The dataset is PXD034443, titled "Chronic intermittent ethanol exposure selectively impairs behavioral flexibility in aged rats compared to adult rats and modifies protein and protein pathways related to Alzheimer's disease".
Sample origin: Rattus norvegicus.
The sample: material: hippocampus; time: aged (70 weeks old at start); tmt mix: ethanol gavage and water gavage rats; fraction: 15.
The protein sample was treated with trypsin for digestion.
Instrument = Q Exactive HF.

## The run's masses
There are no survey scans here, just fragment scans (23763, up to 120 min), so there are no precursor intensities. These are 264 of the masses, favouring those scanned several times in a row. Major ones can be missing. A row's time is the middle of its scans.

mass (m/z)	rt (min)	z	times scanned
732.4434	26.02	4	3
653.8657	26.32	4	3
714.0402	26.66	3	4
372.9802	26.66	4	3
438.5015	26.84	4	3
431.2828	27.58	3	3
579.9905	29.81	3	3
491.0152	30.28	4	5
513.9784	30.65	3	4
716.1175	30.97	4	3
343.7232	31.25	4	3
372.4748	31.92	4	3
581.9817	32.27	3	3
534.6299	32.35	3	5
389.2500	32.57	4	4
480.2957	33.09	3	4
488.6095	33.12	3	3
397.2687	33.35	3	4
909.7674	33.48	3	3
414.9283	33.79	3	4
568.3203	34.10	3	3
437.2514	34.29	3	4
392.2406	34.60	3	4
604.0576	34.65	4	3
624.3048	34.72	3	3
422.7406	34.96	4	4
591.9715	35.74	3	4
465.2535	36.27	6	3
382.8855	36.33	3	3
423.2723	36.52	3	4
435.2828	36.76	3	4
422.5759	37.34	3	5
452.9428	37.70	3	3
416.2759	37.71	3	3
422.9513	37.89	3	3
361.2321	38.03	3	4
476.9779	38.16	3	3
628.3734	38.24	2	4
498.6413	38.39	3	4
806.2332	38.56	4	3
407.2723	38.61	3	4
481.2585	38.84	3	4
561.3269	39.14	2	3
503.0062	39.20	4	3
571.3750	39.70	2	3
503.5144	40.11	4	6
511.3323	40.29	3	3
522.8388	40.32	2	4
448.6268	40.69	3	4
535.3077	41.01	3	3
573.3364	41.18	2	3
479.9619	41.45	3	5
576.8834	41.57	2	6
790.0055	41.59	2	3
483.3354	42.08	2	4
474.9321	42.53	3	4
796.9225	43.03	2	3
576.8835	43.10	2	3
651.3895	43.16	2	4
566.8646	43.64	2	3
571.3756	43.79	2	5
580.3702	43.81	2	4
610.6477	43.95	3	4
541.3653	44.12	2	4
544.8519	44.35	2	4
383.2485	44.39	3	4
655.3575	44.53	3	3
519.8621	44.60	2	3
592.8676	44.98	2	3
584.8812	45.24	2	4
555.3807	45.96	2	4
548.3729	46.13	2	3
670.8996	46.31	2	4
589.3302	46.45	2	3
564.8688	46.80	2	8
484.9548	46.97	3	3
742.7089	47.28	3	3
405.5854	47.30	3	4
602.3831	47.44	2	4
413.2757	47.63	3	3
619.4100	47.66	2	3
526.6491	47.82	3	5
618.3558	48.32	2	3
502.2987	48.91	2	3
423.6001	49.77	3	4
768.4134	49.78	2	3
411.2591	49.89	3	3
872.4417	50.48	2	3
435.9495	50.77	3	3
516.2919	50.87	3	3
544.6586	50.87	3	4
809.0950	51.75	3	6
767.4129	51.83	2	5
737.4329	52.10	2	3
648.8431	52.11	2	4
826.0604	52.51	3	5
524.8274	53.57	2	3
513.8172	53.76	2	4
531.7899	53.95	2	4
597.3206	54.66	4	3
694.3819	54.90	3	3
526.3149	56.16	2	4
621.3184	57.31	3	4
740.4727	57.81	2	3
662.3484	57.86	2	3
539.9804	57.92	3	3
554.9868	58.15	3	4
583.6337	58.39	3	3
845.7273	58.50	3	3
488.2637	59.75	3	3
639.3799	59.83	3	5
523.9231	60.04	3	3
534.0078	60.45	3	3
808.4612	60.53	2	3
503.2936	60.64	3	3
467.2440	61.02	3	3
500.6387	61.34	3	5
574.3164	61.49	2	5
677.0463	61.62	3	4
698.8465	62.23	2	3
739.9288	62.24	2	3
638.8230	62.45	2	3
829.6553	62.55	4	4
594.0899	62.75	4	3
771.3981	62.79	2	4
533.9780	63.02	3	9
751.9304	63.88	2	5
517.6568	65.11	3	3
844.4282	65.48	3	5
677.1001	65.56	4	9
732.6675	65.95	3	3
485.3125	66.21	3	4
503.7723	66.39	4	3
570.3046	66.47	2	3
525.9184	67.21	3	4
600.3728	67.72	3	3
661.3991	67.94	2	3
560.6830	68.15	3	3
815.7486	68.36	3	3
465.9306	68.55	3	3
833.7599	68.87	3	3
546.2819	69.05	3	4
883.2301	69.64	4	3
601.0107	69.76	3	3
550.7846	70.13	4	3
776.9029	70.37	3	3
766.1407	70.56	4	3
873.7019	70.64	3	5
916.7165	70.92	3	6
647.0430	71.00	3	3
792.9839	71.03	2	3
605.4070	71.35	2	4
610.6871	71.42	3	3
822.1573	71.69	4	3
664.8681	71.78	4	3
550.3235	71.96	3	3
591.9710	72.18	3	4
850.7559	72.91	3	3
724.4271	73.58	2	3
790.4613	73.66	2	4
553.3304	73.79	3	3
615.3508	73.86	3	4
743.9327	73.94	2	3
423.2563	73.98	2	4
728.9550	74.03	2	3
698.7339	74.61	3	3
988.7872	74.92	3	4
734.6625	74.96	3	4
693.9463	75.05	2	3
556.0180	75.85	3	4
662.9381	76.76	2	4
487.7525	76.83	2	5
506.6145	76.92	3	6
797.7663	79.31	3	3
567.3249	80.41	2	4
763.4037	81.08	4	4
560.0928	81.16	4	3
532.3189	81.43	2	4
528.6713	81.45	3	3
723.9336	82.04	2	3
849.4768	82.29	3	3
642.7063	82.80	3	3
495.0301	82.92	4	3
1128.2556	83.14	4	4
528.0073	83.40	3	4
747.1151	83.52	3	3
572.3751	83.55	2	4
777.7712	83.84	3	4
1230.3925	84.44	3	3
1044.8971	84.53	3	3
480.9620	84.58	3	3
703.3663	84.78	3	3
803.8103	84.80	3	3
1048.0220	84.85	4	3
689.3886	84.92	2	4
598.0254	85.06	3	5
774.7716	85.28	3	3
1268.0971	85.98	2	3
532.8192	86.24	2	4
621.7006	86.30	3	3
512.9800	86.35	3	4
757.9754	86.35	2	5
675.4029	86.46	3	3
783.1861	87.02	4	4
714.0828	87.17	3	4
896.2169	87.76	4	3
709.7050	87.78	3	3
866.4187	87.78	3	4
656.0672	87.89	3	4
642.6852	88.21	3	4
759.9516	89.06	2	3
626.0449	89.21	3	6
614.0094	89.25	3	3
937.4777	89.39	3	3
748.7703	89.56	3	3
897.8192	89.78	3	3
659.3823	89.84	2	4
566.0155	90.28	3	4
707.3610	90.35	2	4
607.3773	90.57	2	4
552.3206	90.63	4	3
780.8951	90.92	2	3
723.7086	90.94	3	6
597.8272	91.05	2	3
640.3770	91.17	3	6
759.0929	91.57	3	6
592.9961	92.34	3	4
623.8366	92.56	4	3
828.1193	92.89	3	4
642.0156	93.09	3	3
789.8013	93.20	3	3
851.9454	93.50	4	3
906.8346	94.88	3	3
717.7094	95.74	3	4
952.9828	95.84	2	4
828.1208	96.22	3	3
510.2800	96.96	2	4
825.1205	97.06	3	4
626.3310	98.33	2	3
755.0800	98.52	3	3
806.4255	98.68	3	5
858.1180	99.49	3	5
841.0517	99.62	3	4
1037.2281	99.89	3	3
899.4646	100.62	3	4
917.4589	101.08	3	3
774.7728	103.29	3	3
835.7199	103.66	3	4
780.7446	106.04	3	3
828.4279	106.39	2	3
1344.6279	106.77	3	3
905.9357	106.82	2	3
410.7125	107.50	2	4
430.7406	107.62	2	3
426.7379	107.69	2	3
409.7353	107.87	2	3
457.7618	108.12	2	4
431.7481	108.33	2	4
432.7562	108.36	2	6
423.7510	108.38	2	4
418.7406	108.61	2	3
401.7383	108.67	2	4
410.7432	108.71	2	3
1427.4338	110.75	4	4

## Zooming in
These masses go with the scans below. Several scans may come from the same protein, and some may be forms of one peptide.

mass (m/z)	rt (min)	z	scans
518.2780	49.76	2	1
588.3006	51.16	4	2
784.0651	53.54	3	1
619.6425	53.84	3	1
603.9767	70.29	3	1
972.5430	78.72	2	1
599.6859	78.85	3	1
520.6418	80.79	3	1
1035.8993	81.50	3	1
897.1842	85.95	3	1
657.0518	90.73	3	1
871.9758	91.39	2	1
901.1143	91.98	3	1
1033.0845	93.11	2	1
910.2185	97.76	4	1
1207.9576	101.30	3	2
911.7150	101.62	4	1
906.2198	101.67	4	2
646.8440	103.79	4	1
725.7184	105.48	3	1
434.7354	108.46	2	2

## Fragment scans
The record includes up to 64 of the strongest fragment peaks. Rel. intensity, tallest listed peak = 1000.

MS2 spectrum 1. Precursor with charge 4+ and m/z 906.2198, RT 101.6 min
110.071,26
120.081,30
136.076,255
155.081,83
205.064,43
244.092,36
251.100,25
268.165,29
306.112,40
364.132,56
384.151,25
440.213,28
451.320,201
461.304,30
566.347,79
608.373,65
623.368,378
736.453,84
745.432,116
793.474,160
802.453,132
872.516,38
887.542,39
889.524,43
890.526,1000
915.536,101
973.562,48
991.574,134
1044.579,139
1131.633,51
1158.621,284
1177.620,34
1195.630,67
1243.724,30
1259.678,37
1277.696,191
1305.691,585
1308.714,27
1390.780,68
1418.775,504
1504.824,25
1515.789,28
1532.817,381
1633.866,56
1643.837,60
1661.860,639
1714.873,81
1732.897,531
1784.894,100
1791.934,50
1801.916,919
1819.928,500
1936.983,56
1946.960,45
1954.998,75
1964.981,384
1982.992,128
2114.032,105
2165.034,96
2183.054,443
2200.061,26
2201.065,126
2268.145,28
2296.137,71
Peaks accounted for: {"y1 +K(tmtpro)": 451.320, "y2 +D": 566.347, "y3 +G": 623.368, "y4 +L": 736.453, "y5 +G": 793.474, "y6 +P": 890.526, "y7 +T": 991.574, "y9 +GM(ox)": 1195.630, "y10 +L": 1308.714, "b2 +(tmtpro)-GV": 461.304, "b3 +F": 608.373, "b4 +H": 745.432, "b5 +G": 802.453, "b6 +I": 915.536, "b7 +E": 1044.579, "b8 +N": 1158.621, "b9 +F": 1305.691, "b10 +I": 1418.775, "b11 +N": 1532.817, "b12 +E": 1661.860, "b13 +A": 1732.897, "b14 +S": 1819.928, "b15 +Y": 1982.992, "b16 +M": 2114.032, "b17 +S": 2201.065, "y6-H2O": 872.516, "y7-H2O": 973.562, "y9-CH4SO": 1131.633, "y9-H2O": 1177.620, "b11-NH3": 1515.789, "b12-H2O": 1643.837, "b13-H2O": 1714.873, "b14-H2O": 1801.916, "b15-H2O": 1964.981, "b17-H2O": 2183.054, "b18-H2O": 2296.137, "a6": 887.542, "a9": 1277.696, "a10": 1390.780, "a11": 1504.824, "a12": 1633.866, "a14": 1791.934, "a15": 1954.998, "internal PG": 155.081, "internal GM(ox)": 205.064, "internal EN": 244.092, "internal SY": 251.100, "internal PGL": 268.165, "internal GM(ox)T": 306.112, "internal PGLGD": 440.213, "immonium H": 110.071, "immonium F": 120.081, "immonium Y": 136.076}
First choice: (tmtpro)-GVFHGIENFINEASYMSILGM(ox)TPGLGDK(tmtpro) (prob. 99%)
Source protein: Glutamate dehydrogenase 1, mitochondrial (Glud1, P10860)

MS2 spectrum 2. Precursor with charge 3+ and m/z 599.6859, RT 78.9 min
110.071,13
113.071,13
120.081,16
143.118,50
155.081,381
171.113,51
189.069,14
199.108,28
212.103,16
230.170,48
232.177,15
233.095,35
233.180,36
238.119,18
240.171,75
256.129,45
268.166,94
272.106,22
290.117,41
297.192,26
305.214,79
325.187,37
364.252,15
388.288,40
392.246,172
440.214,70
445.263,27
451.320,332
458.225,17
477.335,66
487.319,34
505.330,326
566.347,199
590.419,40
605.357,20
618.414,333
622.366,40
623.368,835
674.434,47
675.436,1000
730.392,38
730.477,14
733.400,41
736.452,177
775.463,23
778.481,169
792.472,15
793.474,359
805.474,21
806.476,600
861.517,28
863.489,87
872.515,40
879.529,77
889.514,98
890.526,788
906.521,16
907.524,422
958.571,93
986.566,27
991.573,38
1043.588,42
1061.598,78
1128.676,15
Compared with scan 1, this peptide measures about 1824.81 Da lighter. Recurring here: that scan's y1, y2, y3, y4, y5, y6 and y7.
Peaks accounted for: {"y1 +K(tmtpro)": 451.320, "y2 +D": 566.347, "y3 +G": 623.368, "y4 +L": 736.452, "y5 +G": 793.474, "y6 +P": 890.526, "y7 +T": 991.573, "b1 +(tmtpro)-S": 392.246, "b2 +I": 505.330, "b3 +L": 618.414, "b4 +G": 675.436, "b5 +M": 806.476, "b6 +T": 907.524, "b8 +PG": 1061.598, "y3-H2O": 605.357, "y5-H2O": 775.463, "y6-H2O": 872.515, "b2-H2O": 487.319, "b6-H2O": 889.514, "b7-H2O": 986.566, "b8-H2O": 1043.588, "a1": 364.252, "a2": 477.335, "a3": 590.419, "a5": 778.481, "a6": 879.529, "internal LG-CO": 143.118, "internal PG": 155.081, "internal LG": 171.113, "internal GM": 189.069, "internal TP": 199.108, "internal MT": 233.095, "internal TPG-H2O": 238.119, "internal TPG": 256.129, "internal PGL": 268.166, "internal GMT-H2O": 272.106, "internal GMT": 290.117, "internal PGLG": 325.187, "internal PGLGD": 440.214, "whole tag": 305.214}
First choice: (tmtpro)-SILGMTPGLGDK(tmtpro) (prob. 99%)
Source protein: Glutamate dehydrogenase 1, mitochondrial (Glud1, P10860)

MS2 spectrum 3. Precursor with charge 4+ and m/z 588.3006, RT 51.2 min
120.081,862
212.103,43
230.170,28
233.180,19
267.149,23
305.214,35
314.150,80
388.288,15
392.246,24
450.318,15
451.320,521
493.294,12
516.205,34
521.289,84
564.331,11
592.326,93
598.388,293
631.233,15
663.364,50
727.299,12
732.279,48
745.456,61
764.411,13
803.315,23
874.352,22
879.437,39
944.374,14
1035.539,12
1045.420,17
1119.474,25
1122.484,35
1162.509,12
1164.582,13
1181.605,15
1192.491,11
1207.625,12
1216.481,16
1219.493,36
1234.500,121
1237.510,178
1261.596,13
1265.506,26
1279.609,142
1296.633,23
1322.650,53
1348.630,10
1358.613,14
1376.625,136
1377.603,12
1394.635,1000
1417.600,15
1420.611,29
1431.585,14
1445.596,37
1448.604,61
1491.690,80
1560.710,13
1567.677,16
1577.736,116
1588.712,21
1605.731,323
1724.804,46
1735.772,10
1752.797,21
Peaks accounted for: {"y1 +K(tmtpro)": 451.320, "y2 +F": 598.388, "y3 +F": 745.456, "b1 +(tmtpro)-S": 392.246, "b2 +E": 521.289, "b3 +A": 592.326, "b4 +A": 663.364, "b5 +T": 764.411, "b6 +D": 879.437, "b7 +R": 1035.539, "b8 +E": 1164.582, "b9 +D": 1279.609, "b10 +D": 1394.635, "b11 +P": 1491.690, "b12 +N": 1605.731, "b13 +F": 1752.797, "b9-H2O": 1261.596, "b10-H2O": 1376.625, "b10-NH3": 1377.603, "b12-NH3": 1588.712, "b13-NH3": 1735.772, "a2": 493.294, "a3": 564.331, "a12": 1577.736, "a13": 1724.804, "internal PN": 212.103, "internal DRED": 516.205, "immonium F": 120.081, "whole tag": 305.214}
First choice: (tmtpro)-SEAATDREDDPNFFK(tmtpro) (prob. 99%)
Source protein: Glutamate dehydrogenase 1, mitochondrial (Glud1, P10860)

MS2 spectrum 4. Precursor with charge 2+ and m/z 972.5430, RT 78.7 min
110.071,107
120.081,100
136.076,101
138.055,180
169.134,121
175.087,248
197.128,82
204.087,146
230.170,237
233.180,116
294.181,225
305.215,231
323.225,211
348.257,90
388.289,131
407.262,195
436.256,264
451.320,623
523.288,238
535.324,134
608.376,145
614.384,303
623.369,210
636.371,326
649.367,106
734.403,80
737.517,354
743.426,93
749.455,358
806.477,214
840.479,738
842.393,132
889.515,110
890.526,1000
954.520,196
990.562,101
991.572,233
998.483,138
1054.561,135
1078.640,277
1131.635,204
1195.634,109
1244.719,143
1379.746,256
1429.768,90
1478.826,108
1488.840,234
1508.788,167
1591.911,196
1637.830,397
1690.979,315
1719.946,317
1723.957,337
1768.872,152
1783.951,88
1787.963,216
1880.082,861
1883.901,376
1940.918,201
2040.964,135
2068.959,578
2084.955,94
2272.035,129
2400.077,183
Compared with scan 1, this peptide measures about 1677.78 Da lighter. Shared peaks include scan 1's y1, y3, y6, y7 and y9. Moved by the same mass: that scan's b16 to 436.256 (b1 here), b17 to 523.288 (b2 here).
Peaks accounted for: {"y1 +K(tmtpro)": 451.320, "y3 +GD": 623.369, "y6 +PGL": 890.526, "y7 +T": 991.572, "y9 +GM(ox)": 1195.634, "b1 +(tmtpro)-M": 436.256, "b2 +S": 523.288, "b3 +I": 636.371, "b4 +L": 749.455, "b5 +G": 806.477, "b7 +M(ox)T": 1054.561, "y9-CH4SO": 1131.635, "y10-CH4SO": 1244.719, "b6-CH4SO": 889.515, "b7-CH4SO": 990.562, "b12-CH4SO": 1429.768, "a3": 608.376, "whole tag": 305.215}
First choice: (tmtpro)-MSILGM(ox)TPGLGDK(tmtpro) (prob. 99%)
Source protein: Glutamate dehydrogenase 1, mitochondrial (Glud1, P10860)

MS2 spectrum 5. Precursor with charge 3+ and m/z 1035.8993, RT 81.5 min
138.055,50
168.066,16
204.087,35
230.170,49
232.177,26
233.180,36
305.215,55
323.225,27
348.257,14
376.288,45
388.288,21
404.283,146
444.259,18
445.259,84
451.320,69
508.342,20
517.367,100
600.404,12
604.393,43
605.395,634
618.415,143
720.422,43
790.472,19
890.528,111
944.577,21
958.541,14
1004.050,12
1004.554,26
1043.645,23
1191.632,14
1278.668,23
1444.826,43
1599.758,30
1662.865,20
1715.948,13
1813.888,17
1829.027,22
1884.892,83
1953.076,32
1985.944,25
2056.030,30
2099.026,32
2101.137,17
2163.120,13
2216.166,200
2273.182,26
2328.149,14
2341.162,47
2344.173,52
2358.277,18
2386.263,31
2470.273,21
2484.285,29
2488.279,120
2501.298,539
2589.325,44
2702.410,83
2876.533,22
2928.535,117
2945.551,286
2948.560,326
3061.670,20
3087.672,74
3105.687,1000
Peaks accounted for: -
First choice: no peptide assigned

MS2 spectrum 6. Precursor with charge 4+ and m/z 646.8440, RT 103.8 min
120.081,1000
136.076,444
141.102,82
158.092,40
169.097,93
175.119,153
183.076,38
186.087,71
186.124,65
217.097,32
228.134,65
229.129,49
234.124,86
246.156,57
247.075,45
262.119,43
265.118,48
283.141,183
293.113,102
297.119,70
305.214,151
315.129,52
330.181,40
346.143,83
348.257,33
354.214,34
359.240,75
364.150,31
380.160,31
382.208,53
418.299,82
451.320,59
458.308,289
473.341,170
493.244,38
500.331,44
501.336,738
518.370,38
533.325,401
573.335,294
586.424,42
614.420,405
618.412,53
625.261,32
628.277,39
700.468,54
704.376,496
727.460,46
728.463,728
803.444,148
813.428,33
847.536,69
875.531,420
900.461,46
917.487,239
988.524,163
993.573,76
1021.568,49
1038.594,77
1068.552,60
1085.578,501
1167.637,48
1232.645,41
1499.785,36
Peaks accounted for: {"y1 +R": 175.119, "y2 +A": 246.156, "y3 +I": 359.240, "y4 +V": 458.308, "y5 +D": 573.335, "y6 +M": 704.376, "y7 +V": 803.444, "y8 +N": 917.487, "y9 +A": 988.524, "y10 +P": 1085.578, "y11 +F": 1232.645, "b2 +(tmtpro)-PV": 501.336, "b3 +L": 614.420, "b4 +N": 728.463, "b5 +F": 875.531, "b6 +Y": 1038.594, "b7 +E": 1167.637, "b10 +ANF": 1499.785, "y1-NH3": 158.092, "y2-NH3": 229.129, "y8-NH3": 900.461, "y10-NH3": 1068.552, "b6-NH3": 1021.568, "a2": 473.341, "a3": 586.424, "a4": 700.468, "a5": 847.536, "internal PA-CO": 141.102, "internal PA": 169.097, "internal AN": 186.087, "internal LN": 228.134, "internal NF-CO": 234.124, "internal MD": 247.075, "internal NF": 262.119, "internal YE-CO": 265.118, "internal PAN": 283.141, "internal YE": 293.113, "internal EAN-H2O": 297.119, "internal EAN": 315.129, "internal VMD": 346.143, "internal YEA": 364.150, "internal PANV": 382.208, "internal PANVMD": 628.277, "immonium F": 120.081, "immonium Y": 136.076, "whole tag": 305.214}
First choice: (tmtpro)-PVLNFYEANFPANVMDVIAR (prob. 99%)
Source protein: Probable ATP-dependent RNA helicase DDX5 (Ddx5, A0A8I6G4Y3)

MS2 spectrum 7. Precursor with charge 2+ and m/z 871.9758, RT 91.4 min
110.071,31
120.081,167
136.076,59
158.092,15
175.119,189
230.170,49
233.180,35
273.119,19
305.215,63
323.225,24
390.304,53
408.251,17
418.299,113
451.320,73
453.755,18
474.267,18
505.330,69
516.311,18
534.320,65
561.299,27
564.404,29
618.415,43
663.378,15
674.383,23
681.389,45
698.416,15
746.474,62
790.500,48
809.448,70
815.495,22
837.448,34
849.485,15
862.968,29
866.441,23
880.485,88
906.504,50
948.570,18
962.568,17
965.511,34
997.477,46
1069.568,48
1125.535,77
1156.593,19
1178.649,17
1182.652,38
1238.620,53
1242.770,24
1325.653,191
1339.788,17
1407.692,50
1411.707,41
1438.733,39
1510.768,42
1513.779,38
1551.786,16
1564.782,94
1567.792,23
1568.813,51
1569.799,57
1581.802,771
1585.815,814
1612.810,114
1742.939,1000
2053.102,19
Peaks accounted for: {"y1 +R": 175.119, "y4 +ALD": 474.267, "y5 +S": 561.299, "y6 +L": 674.383, "y7 +Y": 837.448, "y8 +C(cam)": 997.477, "y9 +Q": 1125.535, "y10 +I": 1238.620, "y11 +S": 1325.653, "b1 +(tmtpro)-L": 418.299, "b2 +S": 505.330, "b3 +I": 618.415, "b4 +Q": 746.474, "b5 +C(cam)": 906.504, "b6 +Y": 1069.568, "b7 +L": 1182.652, "y1-NH3": 158.092, "y2-NH3": 273.119, "a1": 390.304, "prec-H2O^2+": 862.968, "prec": 1742.939, "immonium Y": 136.076, "whole tag": 305.215}
First choice: (tmtpro)-LSIQC(cam)YLSALDR (prob. 99%)
Source protein: Hydroxymethylglutaryl-CoA synthase, cytoplasmic (Hmgcs1, P17425)

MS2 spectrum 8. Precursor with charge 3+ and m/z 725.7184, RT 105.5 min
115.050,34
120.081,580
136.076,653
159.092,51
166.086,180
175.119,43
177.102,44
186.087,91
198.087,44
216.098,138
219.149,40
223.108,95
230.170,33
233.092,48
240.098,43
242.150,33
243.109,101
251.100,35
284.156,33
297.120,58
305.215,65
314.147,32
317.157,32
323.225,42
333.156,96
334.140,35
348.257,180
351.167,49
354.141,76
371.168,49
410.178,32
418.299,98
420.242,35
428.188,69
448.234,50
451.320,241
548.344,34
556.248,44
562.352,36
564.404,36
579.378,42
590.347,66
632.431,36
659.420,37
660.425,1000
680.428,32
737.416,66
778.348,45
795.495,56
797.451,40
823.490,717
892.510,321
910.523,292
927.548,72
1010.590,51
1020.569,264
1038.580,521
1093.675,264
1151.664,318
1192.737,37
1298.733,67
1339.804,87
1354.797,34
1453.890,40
Peaks accounted for: {"y1 +F": 166.086, "y2 +G": 223.108, "y3 +Q": 351.167, "y9": 778.348, "b1 +(tmtpro)-L": 418.299, "b3 +EL": 660.425, "b4 +Y": 823.490, "b5 +S": 910.523, "b6 +Q": 1038.580, "b7 +L": 1151.664, "b8 +F": 1298.733, "y3-H2O": 333.156, "y3-NH3": 334.140, "b5-H2O": 892.510, "b6-H2O": 1020.569, "a3": 632.431, "a4": 795.495, "a6": 1010.590, "internal GG": 115.050, "internal GQ": 186.087, "internal SQ-H2O": 198.087, "internal SQ": 216.098, "internal QL": 242.150, "internal GGQ": 243.109, "internal GQQ": 314.147, "internal GGQQ": 371.168, "immonium F": 120.081, "immonium Y": 136.076, "whole tag": 305.215}
First choice: (tmtpro)-LELYSQLFVGGAGGQQGF (prob. 99%)
Source protein: Contactin associated protein 2 (Cntnap2, A0A8I6GH02)

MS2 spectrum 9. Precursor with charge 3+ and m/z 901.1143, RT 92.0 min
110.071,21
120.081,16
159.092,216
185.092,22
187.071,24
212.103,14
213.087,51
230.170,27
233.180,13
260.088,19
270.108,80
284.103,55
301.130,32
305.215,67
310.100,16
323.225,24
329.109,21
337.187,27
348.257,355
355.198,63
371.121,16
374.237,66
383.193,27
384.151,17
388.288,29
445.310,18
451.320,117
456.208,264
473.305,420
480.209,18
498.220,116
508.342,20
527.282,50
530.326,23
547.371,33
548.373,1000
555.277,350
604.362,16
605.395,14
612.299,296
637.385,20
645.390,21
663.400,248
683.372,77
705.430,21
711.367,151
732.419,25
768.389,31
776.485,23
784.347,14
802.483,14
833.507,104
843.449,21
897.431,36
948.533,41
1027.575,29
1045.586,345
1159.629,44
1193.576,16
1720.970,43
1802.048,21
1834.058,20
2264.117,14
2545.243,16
Peaks accounted for: {"y1 +K(tmtpro)": 451.320, "y2 +P": 548.373, "y3 +D": 663.400, "y4 +I": 776.485, "y5 +G": 833.507, "y6 +D": 948.533, "y7 +P": 1045.586, "y8 +N": 1159.629, "b1 +(tmtpro)-C(triox)": 456.208, "b2 +V": 555.277, "b3 +G": 612.299, "b4 +V": 711.367, "b5 +G": 768.389, "b6 +E": 897.431, "y3-H2O": 645.390, "y7-H2O": 1027.575, "a2": 527.282, "a4": 683.372, "internal PD-CO": 185.092, "internal GE": 187.071, "internal NP": 212.103, "internal PD": 213.087, "internal SDG": 260.088, "internal PDG": 270.108, "internal WN": 301.130, "internal PDGI": 383.193, "internal NPDG": 384.151, "internal PDGID": 498.220, "immonium W": 159.092, "whole tag": 305.215}
First choice: (tmtpro)-C(triox)VGVGESDGSIWNPDGIDPK(tmtpro) (prob. 90%)
Source protein: Glutamate dehydrogenase 1, mitochondrial (Glud1, P10860)

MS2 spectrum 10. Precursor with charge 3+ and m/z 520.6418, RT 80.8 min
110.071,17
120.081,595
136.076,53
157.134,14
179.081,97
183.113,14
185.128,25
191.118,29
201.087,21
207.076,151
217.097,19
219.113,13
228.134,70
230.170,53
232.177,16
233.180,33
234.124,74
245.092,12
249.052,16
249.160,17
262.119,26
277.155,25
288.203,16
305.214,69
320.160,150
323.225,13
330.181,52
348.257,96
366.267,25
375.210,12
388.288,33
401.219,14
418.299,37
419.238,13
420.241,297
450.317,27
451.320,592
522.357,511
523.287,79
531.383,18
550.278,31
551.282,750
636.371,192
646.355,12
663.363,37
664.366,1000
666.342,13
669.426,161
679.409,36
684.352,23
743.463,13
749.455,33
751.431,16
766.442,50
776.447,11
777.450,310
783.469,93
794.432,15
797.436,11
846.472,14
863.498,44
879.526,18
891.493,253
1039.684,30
Peaks accounted for: {"y1 +K(tmtpro)": 451.320, "y2 +A": 522.357, "y3 +F": 669.426, "y4 +N": 783.469, "b1 +(tmtpro)-D": 420.241, "b2 +M": 551.282, "b3 +I": 664.366, "b4 +L": 777.450, "b5 +N": 891.493, "y4-NH3": 766.442, "y5-NH3": 879.526, "b3-H2O": 646.355, "a2": 523.287, "a3": 636.371, "a4": 749.455, "a5": 863.498, "internal FA-CO": 191.118, "internal FA": 219.113, "internal LN": 228.134, "internal NF-CO": 234.124, "internal NF": 262.119, "immonium F": 120.081, "whole tag": 305.214}
First choice: (tmtpro)-DMILNFAK(tmtpro) (prob. 99%)
Source protein: 6-phosphofructo-2-kinase/fructose-2,6-bisphosphatase 2 (Pfkfb2, Q9JJH5)

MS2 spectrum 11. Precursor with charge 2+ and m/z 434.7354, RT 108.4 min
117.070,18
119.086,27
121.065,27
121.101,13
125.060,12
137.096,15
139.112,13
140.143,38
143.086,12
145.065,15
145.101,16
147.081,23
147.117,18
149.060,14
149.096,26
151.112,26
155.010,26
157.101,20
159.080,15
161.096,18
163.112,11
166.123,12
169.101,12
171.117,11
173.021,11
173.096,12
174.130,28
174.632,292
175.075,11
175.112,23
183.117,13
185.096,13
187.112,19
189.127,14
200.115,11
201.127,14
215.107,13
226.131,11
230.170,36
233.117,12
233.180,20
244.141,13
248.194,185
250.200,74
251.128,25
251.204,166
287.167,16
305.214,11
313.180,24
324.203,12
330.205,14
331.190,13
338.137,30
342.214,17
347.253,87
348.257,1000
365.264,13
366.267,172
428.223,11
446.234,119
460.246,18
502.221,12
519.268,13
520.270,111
Peaks accounted for: -
First choice: unknown

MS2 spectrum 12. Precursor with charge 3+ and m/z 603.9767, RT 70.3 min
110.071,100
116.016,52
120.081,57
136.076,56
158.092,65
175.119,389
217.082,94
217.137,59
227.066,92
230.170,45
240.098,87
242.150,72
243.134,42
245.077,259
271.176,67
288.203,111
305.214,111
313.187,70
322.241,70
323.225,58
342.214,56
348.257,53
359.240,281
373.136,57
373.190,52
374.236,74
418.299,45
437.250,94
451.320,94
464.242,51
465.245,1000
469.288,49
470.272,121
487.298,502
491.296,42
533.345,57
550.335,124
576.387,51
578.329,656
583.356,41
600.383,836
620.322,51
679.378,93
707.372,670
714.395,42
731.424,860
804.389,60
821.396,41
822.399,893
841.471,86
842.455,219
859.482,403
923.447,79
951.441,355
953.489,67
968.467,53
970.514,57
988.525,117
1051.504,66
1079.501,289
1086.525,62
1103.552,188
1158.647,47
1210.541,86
Peaks accounted for: {"y1 +R": 175.119, "y2 +I": 288.203, "y3 +A": 359.240, "y4 +Q": 487.298, "y5 +L": 600.383, "y6 +M": 731.424, "y7 +Q": 859.482, "y8 +E": 988.525, "y9 +D": 1103.552, "b1 +(tmtpro)-C(cam)": 465.245, "b2 +L": 578.329, "b3 +E": 707.372, "b4 +D": 822.399, "b5 +E": 951.441, "b6 +Q": 1079.501, "b7 +M": 1210.541, "y1-NH3": 158.092, "y2-NH3": 271.176, "y3-NH3": 342.214, "y4-H2O": 469.288, "y4-NH3": 470.272, "y5-NH3": 583.356, "y6-NH3": 714.395, "y7-NH3": 842.455, "y8-H2O": 970.514, "y9-NH3": 1086.525, "b4-H2O": 804.389, "a1": 437.250, "a2": 550.335, "a3": 679.378, "a5": 923.447, "a6": 1051.504, "internal ED-CO": 217.082, "internal ED-H2O": 227.066, "internal LQ": 242.150, "internal LE": 243.134, "internal ED": 245.077, "internal LQA": 313.187, "internal DEQ": 373.136, "internal QML": 373.190, "whole tag": 305.214}
First choice: (tmtpro)-C(cam)LEDEQMLQAIR (prob. 99%)
Source protein: Myotubularin related protein 7 (Mtmr7, A0A8I6GGY0)

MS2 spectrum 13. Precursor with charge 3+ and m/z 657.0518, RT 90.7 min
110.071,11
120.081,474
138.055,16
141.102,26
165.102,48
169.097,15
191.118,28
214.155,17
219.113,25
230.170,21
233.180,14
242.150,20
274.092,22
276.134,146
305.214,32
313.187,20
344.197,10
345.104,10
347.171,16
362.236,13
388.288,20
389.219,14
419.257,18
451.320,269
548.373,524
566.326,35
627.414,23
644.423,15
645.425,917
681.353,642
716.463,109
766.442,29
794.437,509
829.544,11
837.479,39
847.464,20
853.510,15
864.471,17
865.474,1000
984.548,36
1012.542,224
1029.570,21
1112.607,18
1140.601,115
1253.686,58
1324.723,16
Peaks accounted for: {"y1 +K(tmtpro)": 451.320, "y2 +P": 548.373, "y3 +P": 645.425, "y4 +A": 716.463, "y5 +L": 829.544, "b1 +(tmtpro)-G": 362.236, "b2 +G": 419.257, "b3 +F": 566.326, "b4 +D": 681.353, "b5 +L": 794.437, "b6 +A": 865.474, "b7 +F": 1012.542, "b8 +Q": 1140.601, "b9 +L": 1253.686, "b10 +A": 1324.723, "y3-H2O": 627.414, "b6-H2O": 847.464, "a5": 766.442, "a6": 837.479, "a7": 984.548, "a8": 1112.607, "internal AP-CO": 141.102, "internal AP": 169.097, "internal AF-CO": 191.118, "internal QL-CO": 214.155, "internal AF": 219.113, "internal QL": 242.150, "internal FQ": 276.134, "internal QLA": 313.187, "internal AFQ": 347.171, "internal FQL": 389.219, "immonium F": 120.081, "whole tag": 305.214}
First choice: (tmtpro)-GGFDLAFQLAPPK(tmtpro) (prob. 99%)
Source protein: Ufm1-specific protease 2 (Ufsp2, Q5XIB4)

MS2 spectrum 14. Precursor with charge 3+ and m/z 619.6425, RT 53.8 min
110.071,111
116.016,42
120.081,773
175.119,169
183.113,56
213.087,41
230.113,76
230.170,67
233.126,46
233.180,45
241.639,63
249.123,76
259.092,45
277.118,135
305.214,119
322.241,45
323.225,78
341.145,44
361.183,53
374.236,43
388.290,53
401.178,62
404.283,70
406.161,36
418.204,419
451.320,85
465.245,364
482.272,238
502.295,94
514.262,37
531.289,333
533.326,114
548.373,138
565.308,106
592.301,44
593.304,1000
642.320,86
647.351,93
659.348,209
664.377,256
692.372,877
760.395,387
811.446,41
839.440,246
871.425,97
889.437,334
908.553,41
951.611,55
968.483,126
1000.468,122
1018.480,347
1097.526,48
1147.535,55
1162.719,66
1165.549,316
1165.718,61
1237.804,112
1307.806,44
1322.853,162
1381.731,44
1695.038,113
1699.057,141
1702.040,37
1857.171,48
Peaks accounted for: {"y1 +R": 175.119, "y3 +GE": 361.183, "y4 +G": 418.204, "y5 +I": 531.289, "y6 +Q": 659.348, "y7 +T": 760.395, "y8 +E": 889.437, "y9 +E": 1018.480, "y10 +F": 1165.549, "b1 +(tmtpro)-C(cam)": 465.245, "b2 +Q": 593.304, "b3 +V": 692.372, "b4 +F": 839.440, "b5 +E": 968.483, "b6 +E": 1097.526, "y4-NH3": 401.178, "y5-NH3": 514.262, "y6-NH3": 642.320, "y8-H2O": 871.425, "y9-H2O": 1000.468, "y10-H2O": 1147.535, "a2": 565.308, "a3": 664.377, "a4": 811.446, "internal TQ": 230.113, "internal FE-CO": 249.123, "internal EE": 259.092, "internal FE": 277.118, "internal FEE": 406.161, "immonium F": 120.081, "whole tag": 305.214}
First choice: (tmtpro)-C(cam)QVFEETQIGGER (prob. 99%)
Source protein: T-complex protein 1 subunit eta (Cct7, A0A8I6AR12)

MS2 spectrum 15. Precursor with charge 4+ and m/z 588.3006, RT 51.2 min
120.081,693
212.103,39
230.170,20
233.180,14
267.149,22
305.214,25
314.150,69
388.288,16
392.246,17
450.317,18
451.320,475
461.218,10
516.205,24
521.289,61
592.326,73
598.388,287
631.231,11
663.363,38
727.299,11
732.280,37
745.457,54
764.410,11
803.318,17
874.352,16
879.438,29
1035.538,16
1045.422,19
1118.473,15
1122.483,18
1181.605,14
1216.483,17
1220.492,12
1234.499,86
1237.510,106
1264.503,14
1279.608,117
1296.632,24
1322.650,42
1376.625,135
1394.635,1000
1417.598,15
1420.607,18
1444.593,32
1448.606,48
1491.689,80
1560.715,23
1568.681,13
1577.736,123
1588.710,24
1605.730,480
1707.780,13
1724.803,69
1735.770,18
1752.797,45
The same precursor as scan 3 and at about the same time. Shared peaks include that scan's b9, b10, b11, b12, b13, y1, y2 and y3.
Peaks accounted for: {"y1 +K(tmtpro)": 451.320, "y2 +F": 598.388, "y3 +F": 745.457, "b1 +(tmtpro)-S": 392.246, "b2 +E": 521.289, "b3 +A": 592.326, "b4 +A": 663.363, "b5 +T": 764.410, "b6 +D": 879.438, "b7 +R": 1035.538, "b9 +ED": 1279.608, "b10 +D": 1394.635, "b11 +P": 1491.689, "b12 +N": 1605.730, "b13 +F": 1752.797, "b10-H2O": 1376.625, "b12-NH3": 1588.710, "b13-NH3": 1735.770, "a12": 1577.736, "a13": 1724.803, "internal PN": 212.103, "internal DRED": 516.205, "immonium F": 120.081, "whole tag": 305.214}
First choice: (tmtpro)-SEAATDREDDPNFFK(tmtpro) (prob. 99%)
Source protein: Glutamate dehydrogenase 1, mitochondrial (Glud1, P10860)

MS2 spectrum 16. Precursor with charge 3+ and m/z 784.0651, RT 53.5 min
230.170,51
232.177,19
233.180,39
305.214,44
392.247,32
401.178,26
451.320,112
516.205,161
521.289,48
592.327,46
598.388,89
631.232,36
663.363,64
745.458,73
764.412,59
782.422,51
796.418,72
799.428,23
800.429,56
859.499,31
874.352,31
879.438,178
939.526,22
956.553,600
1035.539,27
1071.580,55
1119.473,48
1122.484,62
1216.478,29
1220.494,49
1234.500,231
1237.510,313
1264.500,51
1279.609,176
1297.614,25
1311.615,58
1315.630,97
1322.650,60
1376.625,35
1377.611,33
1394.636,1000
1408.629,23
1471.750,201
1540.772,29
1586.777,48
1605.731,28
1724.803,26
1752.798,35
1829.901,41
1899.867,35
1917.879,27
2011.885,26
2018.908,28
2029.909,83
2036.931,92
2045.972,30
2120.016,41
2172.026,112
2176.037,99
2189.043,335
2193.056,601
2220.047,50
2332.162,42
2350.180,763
Same neutral mass as scan 3, at another charge, but 2 min later. The peaks in common include scan 3's b7, b9, b10, b12, b13, y1, y2 and y3.
Peaks accounted for: {"y1 +K(tmtpro)": 451.320, "y2 +F": 598.388, "y3 +F": 745.458, "y4 +N": 859.499, "y5 +P": 956.553, "y6 +D": 1071.580, "y9 +RED": 1471.750, "y10 +D": 1586.777, "y13 +AAT": 1829.901, "b1 +(tmtpro)-S": 392.247, "b2 +E": 521.289, "b3 +A": 592.327, "b4 +A": 663.363, "b5 +T": 764.412, "b6 +D": 879.438, "b7 +R": 1035.539, "b9 +ED": 1279.609, "b10 +D": 1394.636, "b12 +PN": 1605.731, "b13 +F": 1752.798, "b14 +F": 1899.867, "y5-NH3": 939.526, "b10-H2O": 1376.625, "b10-NH3": 1377.611, "a13": 1724.803, "prec": 2350.180, "internal DRE": 401.178, "internal DRED": 516.205, "whole tag": 305.214}
First choice: (tmtpro)-SEAATDREDDPNFFK(tmtpro) (prob. 99%)
Source protein: Glutamate dehydrogenase 1, mitochondrial (Glud1, P10860)

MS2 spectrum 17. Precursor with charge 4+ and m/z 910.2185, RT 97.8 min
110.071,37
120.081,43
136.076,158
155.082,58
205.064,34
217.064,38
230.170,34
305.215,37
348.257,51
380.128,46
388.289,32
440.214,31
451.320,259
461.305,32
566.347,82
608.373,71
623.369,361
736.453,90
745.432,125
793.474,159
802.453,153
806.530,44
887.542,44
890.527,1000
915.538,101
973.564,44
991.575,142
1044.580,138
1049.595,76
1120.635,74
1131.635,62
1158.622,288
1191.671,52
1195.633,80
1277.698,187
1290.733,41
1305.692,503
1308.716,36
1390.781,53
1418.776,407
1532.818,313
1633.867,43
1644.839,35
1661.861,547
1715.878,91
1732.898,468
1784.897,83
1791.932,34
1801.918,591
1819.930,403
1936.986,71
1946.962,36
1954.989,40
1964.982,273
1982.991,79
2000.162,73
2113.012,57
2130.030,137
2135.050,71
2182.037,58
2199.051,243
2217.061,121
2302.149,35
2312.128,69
Against scan 1, the neutral mass is about 15.99 Da heavier. Shared peaks include that scan's y2, y3, y4, y5, y6, y7, y9 and y10. Moved by the same mass: that scan's b16 to 2130.030, b17 to 2217.061.
Peaks accounted for: {"y1 +K(tmtpro)": 451.320, "y2 +D": 566.347, "y3 +G": 623.369, "y4 +L": 736.453, "y5 +G": 793.474, "y6 +P": 890.527, "y7 +T": 991.575, "y9 +GM(ox)": 1195.633, "y10 +L": 1308.716, "b2 +(tmtpro)-GV": 461.305, "b3 +F": 608.373, "b4 +H": 745.432, "b5 +G": 802.453, "b6 +I": 915.538, "b7 +E": 1044.580, "b8 +N": 1158.622, "b9 +F": 1305.692, "b10 +I": 1418.776, "b11 +N": 1532.818, "b12 +E": 1661.861, "b13 +A": 1732.898, "b14 +S": 1819.930, "b15 +Y": 1982.991, "b16 +M(ox)": 2130.030, "b17 +S": 2217.061, "y7-H2O": 973.564, "y9-CH4SO": 1131.635, "b12-NH3": 1644.839, "b13-NH3": 1715.878, "b14-H2O": 1801.918, "b15-H2O": 1964.982, "b16-NH3": 2113.012, "b17-H2O": 2199.051, "b18-H2O": 2312.128, "a6": 887.542, "a9": 1277.698, "a10": 1390.781, "a12": 1633.867, "a14": 1791.932, "a15": 1954.989, "internal PG": 155.082, "internal GM(ox)": 205.064, "internal PGLGD": 440.214, "immonium H": 110.071, "immonium F": 120.081, "immonium Y": 136.076, "whole tag": 305.215}
First choice: (tmtpro)-GVFHGIENFINEASYM(ox)SILGM(ox)TPGLGDK(tmtpro) (prob. 99%)
Source protein: Glutamate dehydrogenase 1, mitochondrial (Glud1, P10860)

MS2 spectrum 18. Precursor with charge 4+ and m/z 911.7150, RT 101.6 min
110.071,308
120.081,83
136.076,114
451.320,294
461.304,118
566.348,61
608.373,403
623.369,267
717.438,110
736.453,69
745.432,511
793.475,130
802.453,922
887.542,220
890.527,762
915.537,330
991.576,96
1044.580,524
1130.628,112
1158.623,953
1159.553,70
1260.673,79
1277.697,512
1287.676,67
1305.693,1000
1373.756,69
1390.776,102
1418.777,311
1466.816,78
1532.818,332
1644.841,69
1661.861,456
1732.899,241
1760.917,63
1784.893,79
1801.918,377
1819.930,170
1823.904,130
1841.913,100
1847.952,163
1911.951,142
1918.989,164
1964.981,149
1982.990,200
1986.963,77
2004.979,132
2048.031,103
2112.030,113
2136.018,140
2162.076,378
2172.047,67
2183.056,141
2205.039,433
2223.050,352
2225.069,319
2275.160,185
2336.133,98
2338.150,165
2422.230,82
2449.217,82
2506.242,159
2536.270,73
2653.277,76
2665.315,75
Peaks accounted for: -
First choice: unidentified

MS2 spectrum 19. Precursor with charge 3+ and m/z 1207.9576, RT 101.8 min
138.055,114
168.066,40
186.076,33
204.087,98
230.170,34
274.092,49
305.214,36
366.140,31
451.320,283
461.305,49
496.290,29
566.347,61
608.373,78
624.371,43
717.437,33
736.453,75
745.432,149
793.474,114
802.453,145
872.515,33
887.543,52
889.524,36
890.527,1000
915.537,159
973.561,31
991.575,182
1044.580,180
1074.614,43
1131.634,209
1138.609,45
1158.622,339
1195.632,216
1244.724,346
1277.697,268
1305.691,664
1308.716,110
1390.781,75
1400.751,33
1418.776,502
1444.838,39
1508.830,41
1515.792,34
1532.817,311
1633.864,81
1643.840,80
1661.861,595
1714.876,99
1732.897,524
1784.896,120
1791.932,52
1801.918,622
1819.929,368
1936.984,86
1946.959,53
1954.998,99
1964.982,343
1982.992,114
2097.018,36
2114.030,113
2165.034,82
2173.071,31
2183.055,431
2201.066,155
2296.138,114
The same neutral mass as scan 1, in a different charge state and at about the same time. The peaks in common include scan 1's y1, y2, y4, y5, y6, y7, y9 and y10.
Peaks accounted for: {"y1 +K(tmtpro)": 451.320, "y2 +D": 566.347, "y4 +LG": 736.453, "y5 +G": 793.474, "y6 +P": 890.527, "y7 +T": 991.575, "y7^2+": 496.290, "y8 +M(ox)": 1138.609, "y9 +G": 1195.632, "y10 +L": 1308.716, "y12 +SI": 1508.830, "b2 +(tmtpro)-GV": 461.305, "b3 +F": 608.373, "b4 +H": 745.432, "b5 +G": 802.453, "b6 +I": 915.537, "b7 +E": 1044.580, "b8 +N": 1158.622, "b9 +F": 1305.691, "b10 +I": 1418.776, "b11 +N": 1532.817, "b12 +E": 1661.861, "b13 +A": 1732.897, "b14 +S": 1819.929, "b15 +Y": 1982.992, "b16 +M": 2114.030, "b17 +S": 2201.066, "y6-H2O": 872.515, "y7-H2O": 973.561, "y8-CH4SO": 1074.614, "y9-CH4SO": 1131.634, "y10-CH4SO": 1244.724, "y12-CH4SO": 1444.838, "b11-NH3": 1515.792, "b12-H2O": 1643.840, "b13-H2O": 1714.876, "b14-H2O": 1801.918, "b15-H2O": 1964.982, "b16-NH3": 2097.018, "b17-H2O": 2183.055, "b18-H2O": 2296.138, "a4": 717.437, "a6": 887.543, "a9": 1277.697, "a10": 1390.781, "a12": 1633.864, "a14": 1791.932, "a15": 1954.998, "a17": 2173.071, "whole tag": 305.214}
First choice: (tmtpro)-GVFHGIENFINEASYMSILGM(ox)TPGLGDK(tmtpro) (prob. 99%)
Source protein: Glutamate dehydrogenase 1, mitochondrial (Glud1, P10860)

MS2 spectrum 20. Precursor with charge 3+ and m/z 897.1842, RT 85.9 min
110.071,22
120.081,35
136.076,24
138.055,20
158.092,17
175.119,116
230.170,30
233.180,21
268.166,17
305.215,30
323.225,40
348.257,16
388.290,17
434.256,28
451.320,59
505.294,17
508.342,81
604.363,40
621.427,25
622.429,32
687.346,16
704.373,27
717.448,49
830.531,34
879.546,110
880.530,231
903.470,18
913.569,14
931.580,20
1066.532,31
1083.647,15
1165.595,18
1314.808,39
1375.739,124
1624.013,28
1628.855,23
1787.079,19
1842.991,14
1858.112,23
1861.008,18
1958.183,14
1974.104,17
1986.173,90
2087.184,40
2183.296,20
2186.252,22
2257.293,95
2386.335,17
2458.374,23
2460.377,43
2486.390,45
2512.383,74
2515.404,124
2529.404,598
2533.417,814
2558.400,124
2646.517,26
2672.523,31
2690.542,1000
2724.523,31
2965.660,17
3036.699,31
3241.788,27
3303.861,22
Peaks accounted for: {"y1 +R": 175.119, "y6": 704.373, "y8 +AQ": 903.470, "y9 +Y": 1066.532, "y10 +V": 1165.595, "y12 +PI": 1375.739, "b1 +(tmtpro)-E": 434.256, "b2 +A": 505.294, "b3 +V": 604.363, "b4 +L": 717.448, "b5 +I": 830.531, "b6 +T": 931.580, "b9 +LNR": 1314.808, "b12 +PIV": 1624.013, "b13 +Y": 1787.079, "b14 +A": 1858.112, "b15 +Q": 1986.173, "b20": 2515.404, "y1-NH3": 158.092, "y6-NH3": 687.346, "y14-NH3": 1628.855, "y16-NH3": 1842.991, "b6-H2O": 913.569, "a15": 1958.183, "internal PVA": 268.166, "immonium F": 120.081, "immonium Y": 136.076, "whole tag": 305.215}
First choice: (tmtpro)-EAVLITLNRPIVYAQPVAFDR (prob. 99%)
Source protein: Bridge-like lipid transfer protein family member 1 (Bltp1, F1LVK0)

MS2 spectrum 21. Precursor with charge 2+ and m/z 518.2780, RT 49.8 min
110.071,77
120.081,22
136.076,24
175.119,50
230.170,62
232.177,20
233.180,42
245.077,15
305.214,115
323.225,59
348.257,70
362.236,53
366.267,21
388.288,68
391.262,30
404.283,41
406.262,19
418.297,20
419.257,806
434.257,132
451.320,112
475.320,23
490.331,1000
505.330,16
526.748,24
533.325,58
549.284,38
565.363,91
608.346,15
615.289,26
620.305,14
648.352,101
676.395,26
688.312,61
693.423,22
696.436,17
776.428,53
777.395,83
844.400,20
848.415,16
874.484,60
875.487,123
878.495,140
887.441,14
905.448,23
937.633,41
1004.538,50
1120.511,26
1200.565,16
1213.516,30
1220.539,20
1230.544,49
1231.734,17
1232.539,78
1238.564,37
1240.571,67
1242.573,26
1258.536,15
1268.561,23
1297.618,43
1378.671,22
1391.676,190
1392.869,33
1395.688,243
Peaks accounted for: -
First choice: unknown

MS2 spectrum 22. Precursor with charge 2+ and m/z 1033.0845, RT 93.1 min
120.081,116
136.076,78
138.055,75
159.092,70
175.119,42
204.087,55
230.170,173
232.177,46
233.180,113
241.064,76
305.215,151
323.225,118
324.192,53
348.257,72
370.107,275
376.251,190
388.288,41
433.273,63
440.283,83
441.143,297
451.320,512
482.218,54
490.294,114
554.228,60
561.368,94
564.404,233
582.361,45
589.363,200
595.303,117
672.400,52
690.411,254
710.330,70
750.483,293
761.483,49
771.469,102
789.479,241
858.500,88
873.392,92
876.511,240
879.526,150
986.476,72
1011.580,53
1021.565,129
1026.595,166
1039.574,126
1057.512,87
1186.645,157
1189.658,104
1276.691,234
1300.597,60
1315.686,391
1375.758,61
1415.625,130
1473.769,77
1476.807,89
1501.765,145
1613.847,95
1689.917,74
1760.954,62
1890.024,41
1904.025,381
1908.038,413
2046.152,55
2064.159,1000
Peaks accounted for: {"y1 +K(tmtpro)": 451.320, "y2 +L": 564.404, "y3 +W": 750.483, "y4 +E": 879.526, "y5 +F": 1026.595, "y6 +Y": 1189.658, "y7 +S": 1276.691, "y8 +V": 1375.758, "y9 +T": 1476.807, "y12 +GGV": 1689.917, "b1 +(tmtpro)-A": 376.251, "b2 +G": 433.273, "b3 +G": 490.294, "b4 +V": 589.363, "b5 +T": 690.411, "b6 +V": 789.479, "b7 +S": 876.511, "b8 +Y": 1039.574, "b9 +F": 1186.645, "b10 +E": 1315.686, "b11 +W": 1501.765, "b5-H2O": 672.400, "b6-H2O": 771.469, "b7-H2O": 858.500, "b8-H2O": 1021.565, "a1": 348.257, "a4": 561.368, "a6": 761.483, "a8": 1011.580, "a11": 1473.769, "immonium F": 120.081, "immonium Y": 136.076, "immonium W": 159.092, "whole tag": 305.215}
First choice: (tmtpro)-AGGVTVSYFEWLK(tmtpro) (prob. 99%)
Source protein: Glutamate dehydrogenase 1, mitochondrial (Glud1, P10860)

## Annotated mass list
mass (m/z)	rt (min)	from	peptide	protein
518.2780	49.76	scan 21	not assigned	-
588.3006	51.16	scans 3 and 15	(tmtpro)-SEAATDREDDPNFFK(tmtpro)	Glud1
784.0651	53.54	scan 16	(tmtpro)-SEAATDREDDPNFFK(tmtpro)	Glud1
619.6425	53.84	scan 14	(tmtpro)-C(cam)QVFEETQIGGER	Cct7
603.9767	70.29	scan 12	(tmtpro)-C(cam)LEDEQMLQAIR	Mtmr7
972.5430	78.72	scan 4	(tmtpro)-MSILGM(ox)TPGLGDK(tmtpro)	Glud1
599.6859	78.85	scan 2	(tmtpro)-SILGMTPGLGDK(tmtpro)	Glud1
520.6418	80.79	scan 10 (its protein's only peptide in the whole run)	(tmtpro)-DMILNFAK(tmtpro)	Pfkfb2 (rests on one peptide)
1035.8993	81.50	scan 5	not assigned	-
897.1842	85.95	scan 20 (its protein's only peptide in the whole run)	(tmtpro)-EAVLITLNRPIVYAQPVAFDR	Bltp1 (rests on one peptide)
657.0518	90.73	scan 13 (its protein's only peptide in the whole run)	(tmtpro)-GGFDLAFQLAPPK(tmtpro)	Ufsp2 (rests on one peptide)
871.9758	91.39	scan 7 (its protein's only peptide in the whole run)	(tmtpro)-LSIQC(cam)YLSALDR	Hmgcs1 (rests on one peptide)
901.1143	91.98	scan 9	(tmtpro)-C(triox)VGVGESDGSIWNPDGIDPK(tmtpro)	Glud1
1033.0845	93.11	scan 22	(tmtpro)-AGGVTVSYFEWLK(tmtpro)	Glud1
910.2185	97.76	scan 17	(tmtpro)-GVFHGIENFINEASYM(ox)SILGM(ox)TPGLGDK(tmtpro)	Glud1
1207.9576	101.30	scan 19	(tmtpro)-GVFHGIENFINEASYMSILGM(ox)TPGLGDK(tmtpro)	Glud1
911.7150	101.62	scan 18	not assigned	-
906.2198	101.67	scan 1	(tmtpro)-GVFHGIENFINEASYMSILGM(ox)TPGLGDK(tmtpro)	Glud1
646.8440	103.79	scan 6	(tmtpro)-PVLNFYEANFPANVMDVIAR	Ddx5
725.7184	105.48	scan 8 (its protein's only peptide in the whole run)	(tmtpro)-LELYSQLFVGGAGGQQGF	Cntnap2 (rests on one peptide)
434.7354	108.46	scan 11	not assigned	-

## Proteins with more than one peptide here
- Scans 1, 2, 3, 4, 9, 15, 16, 17, 19 and 22: 6 peptides of Glutamate dehydrogenase 1, mitochondrial (Glud1, P10860). These scans cover residues 54-68, 275-302, 327-346 and 432-444 of its 558 residues.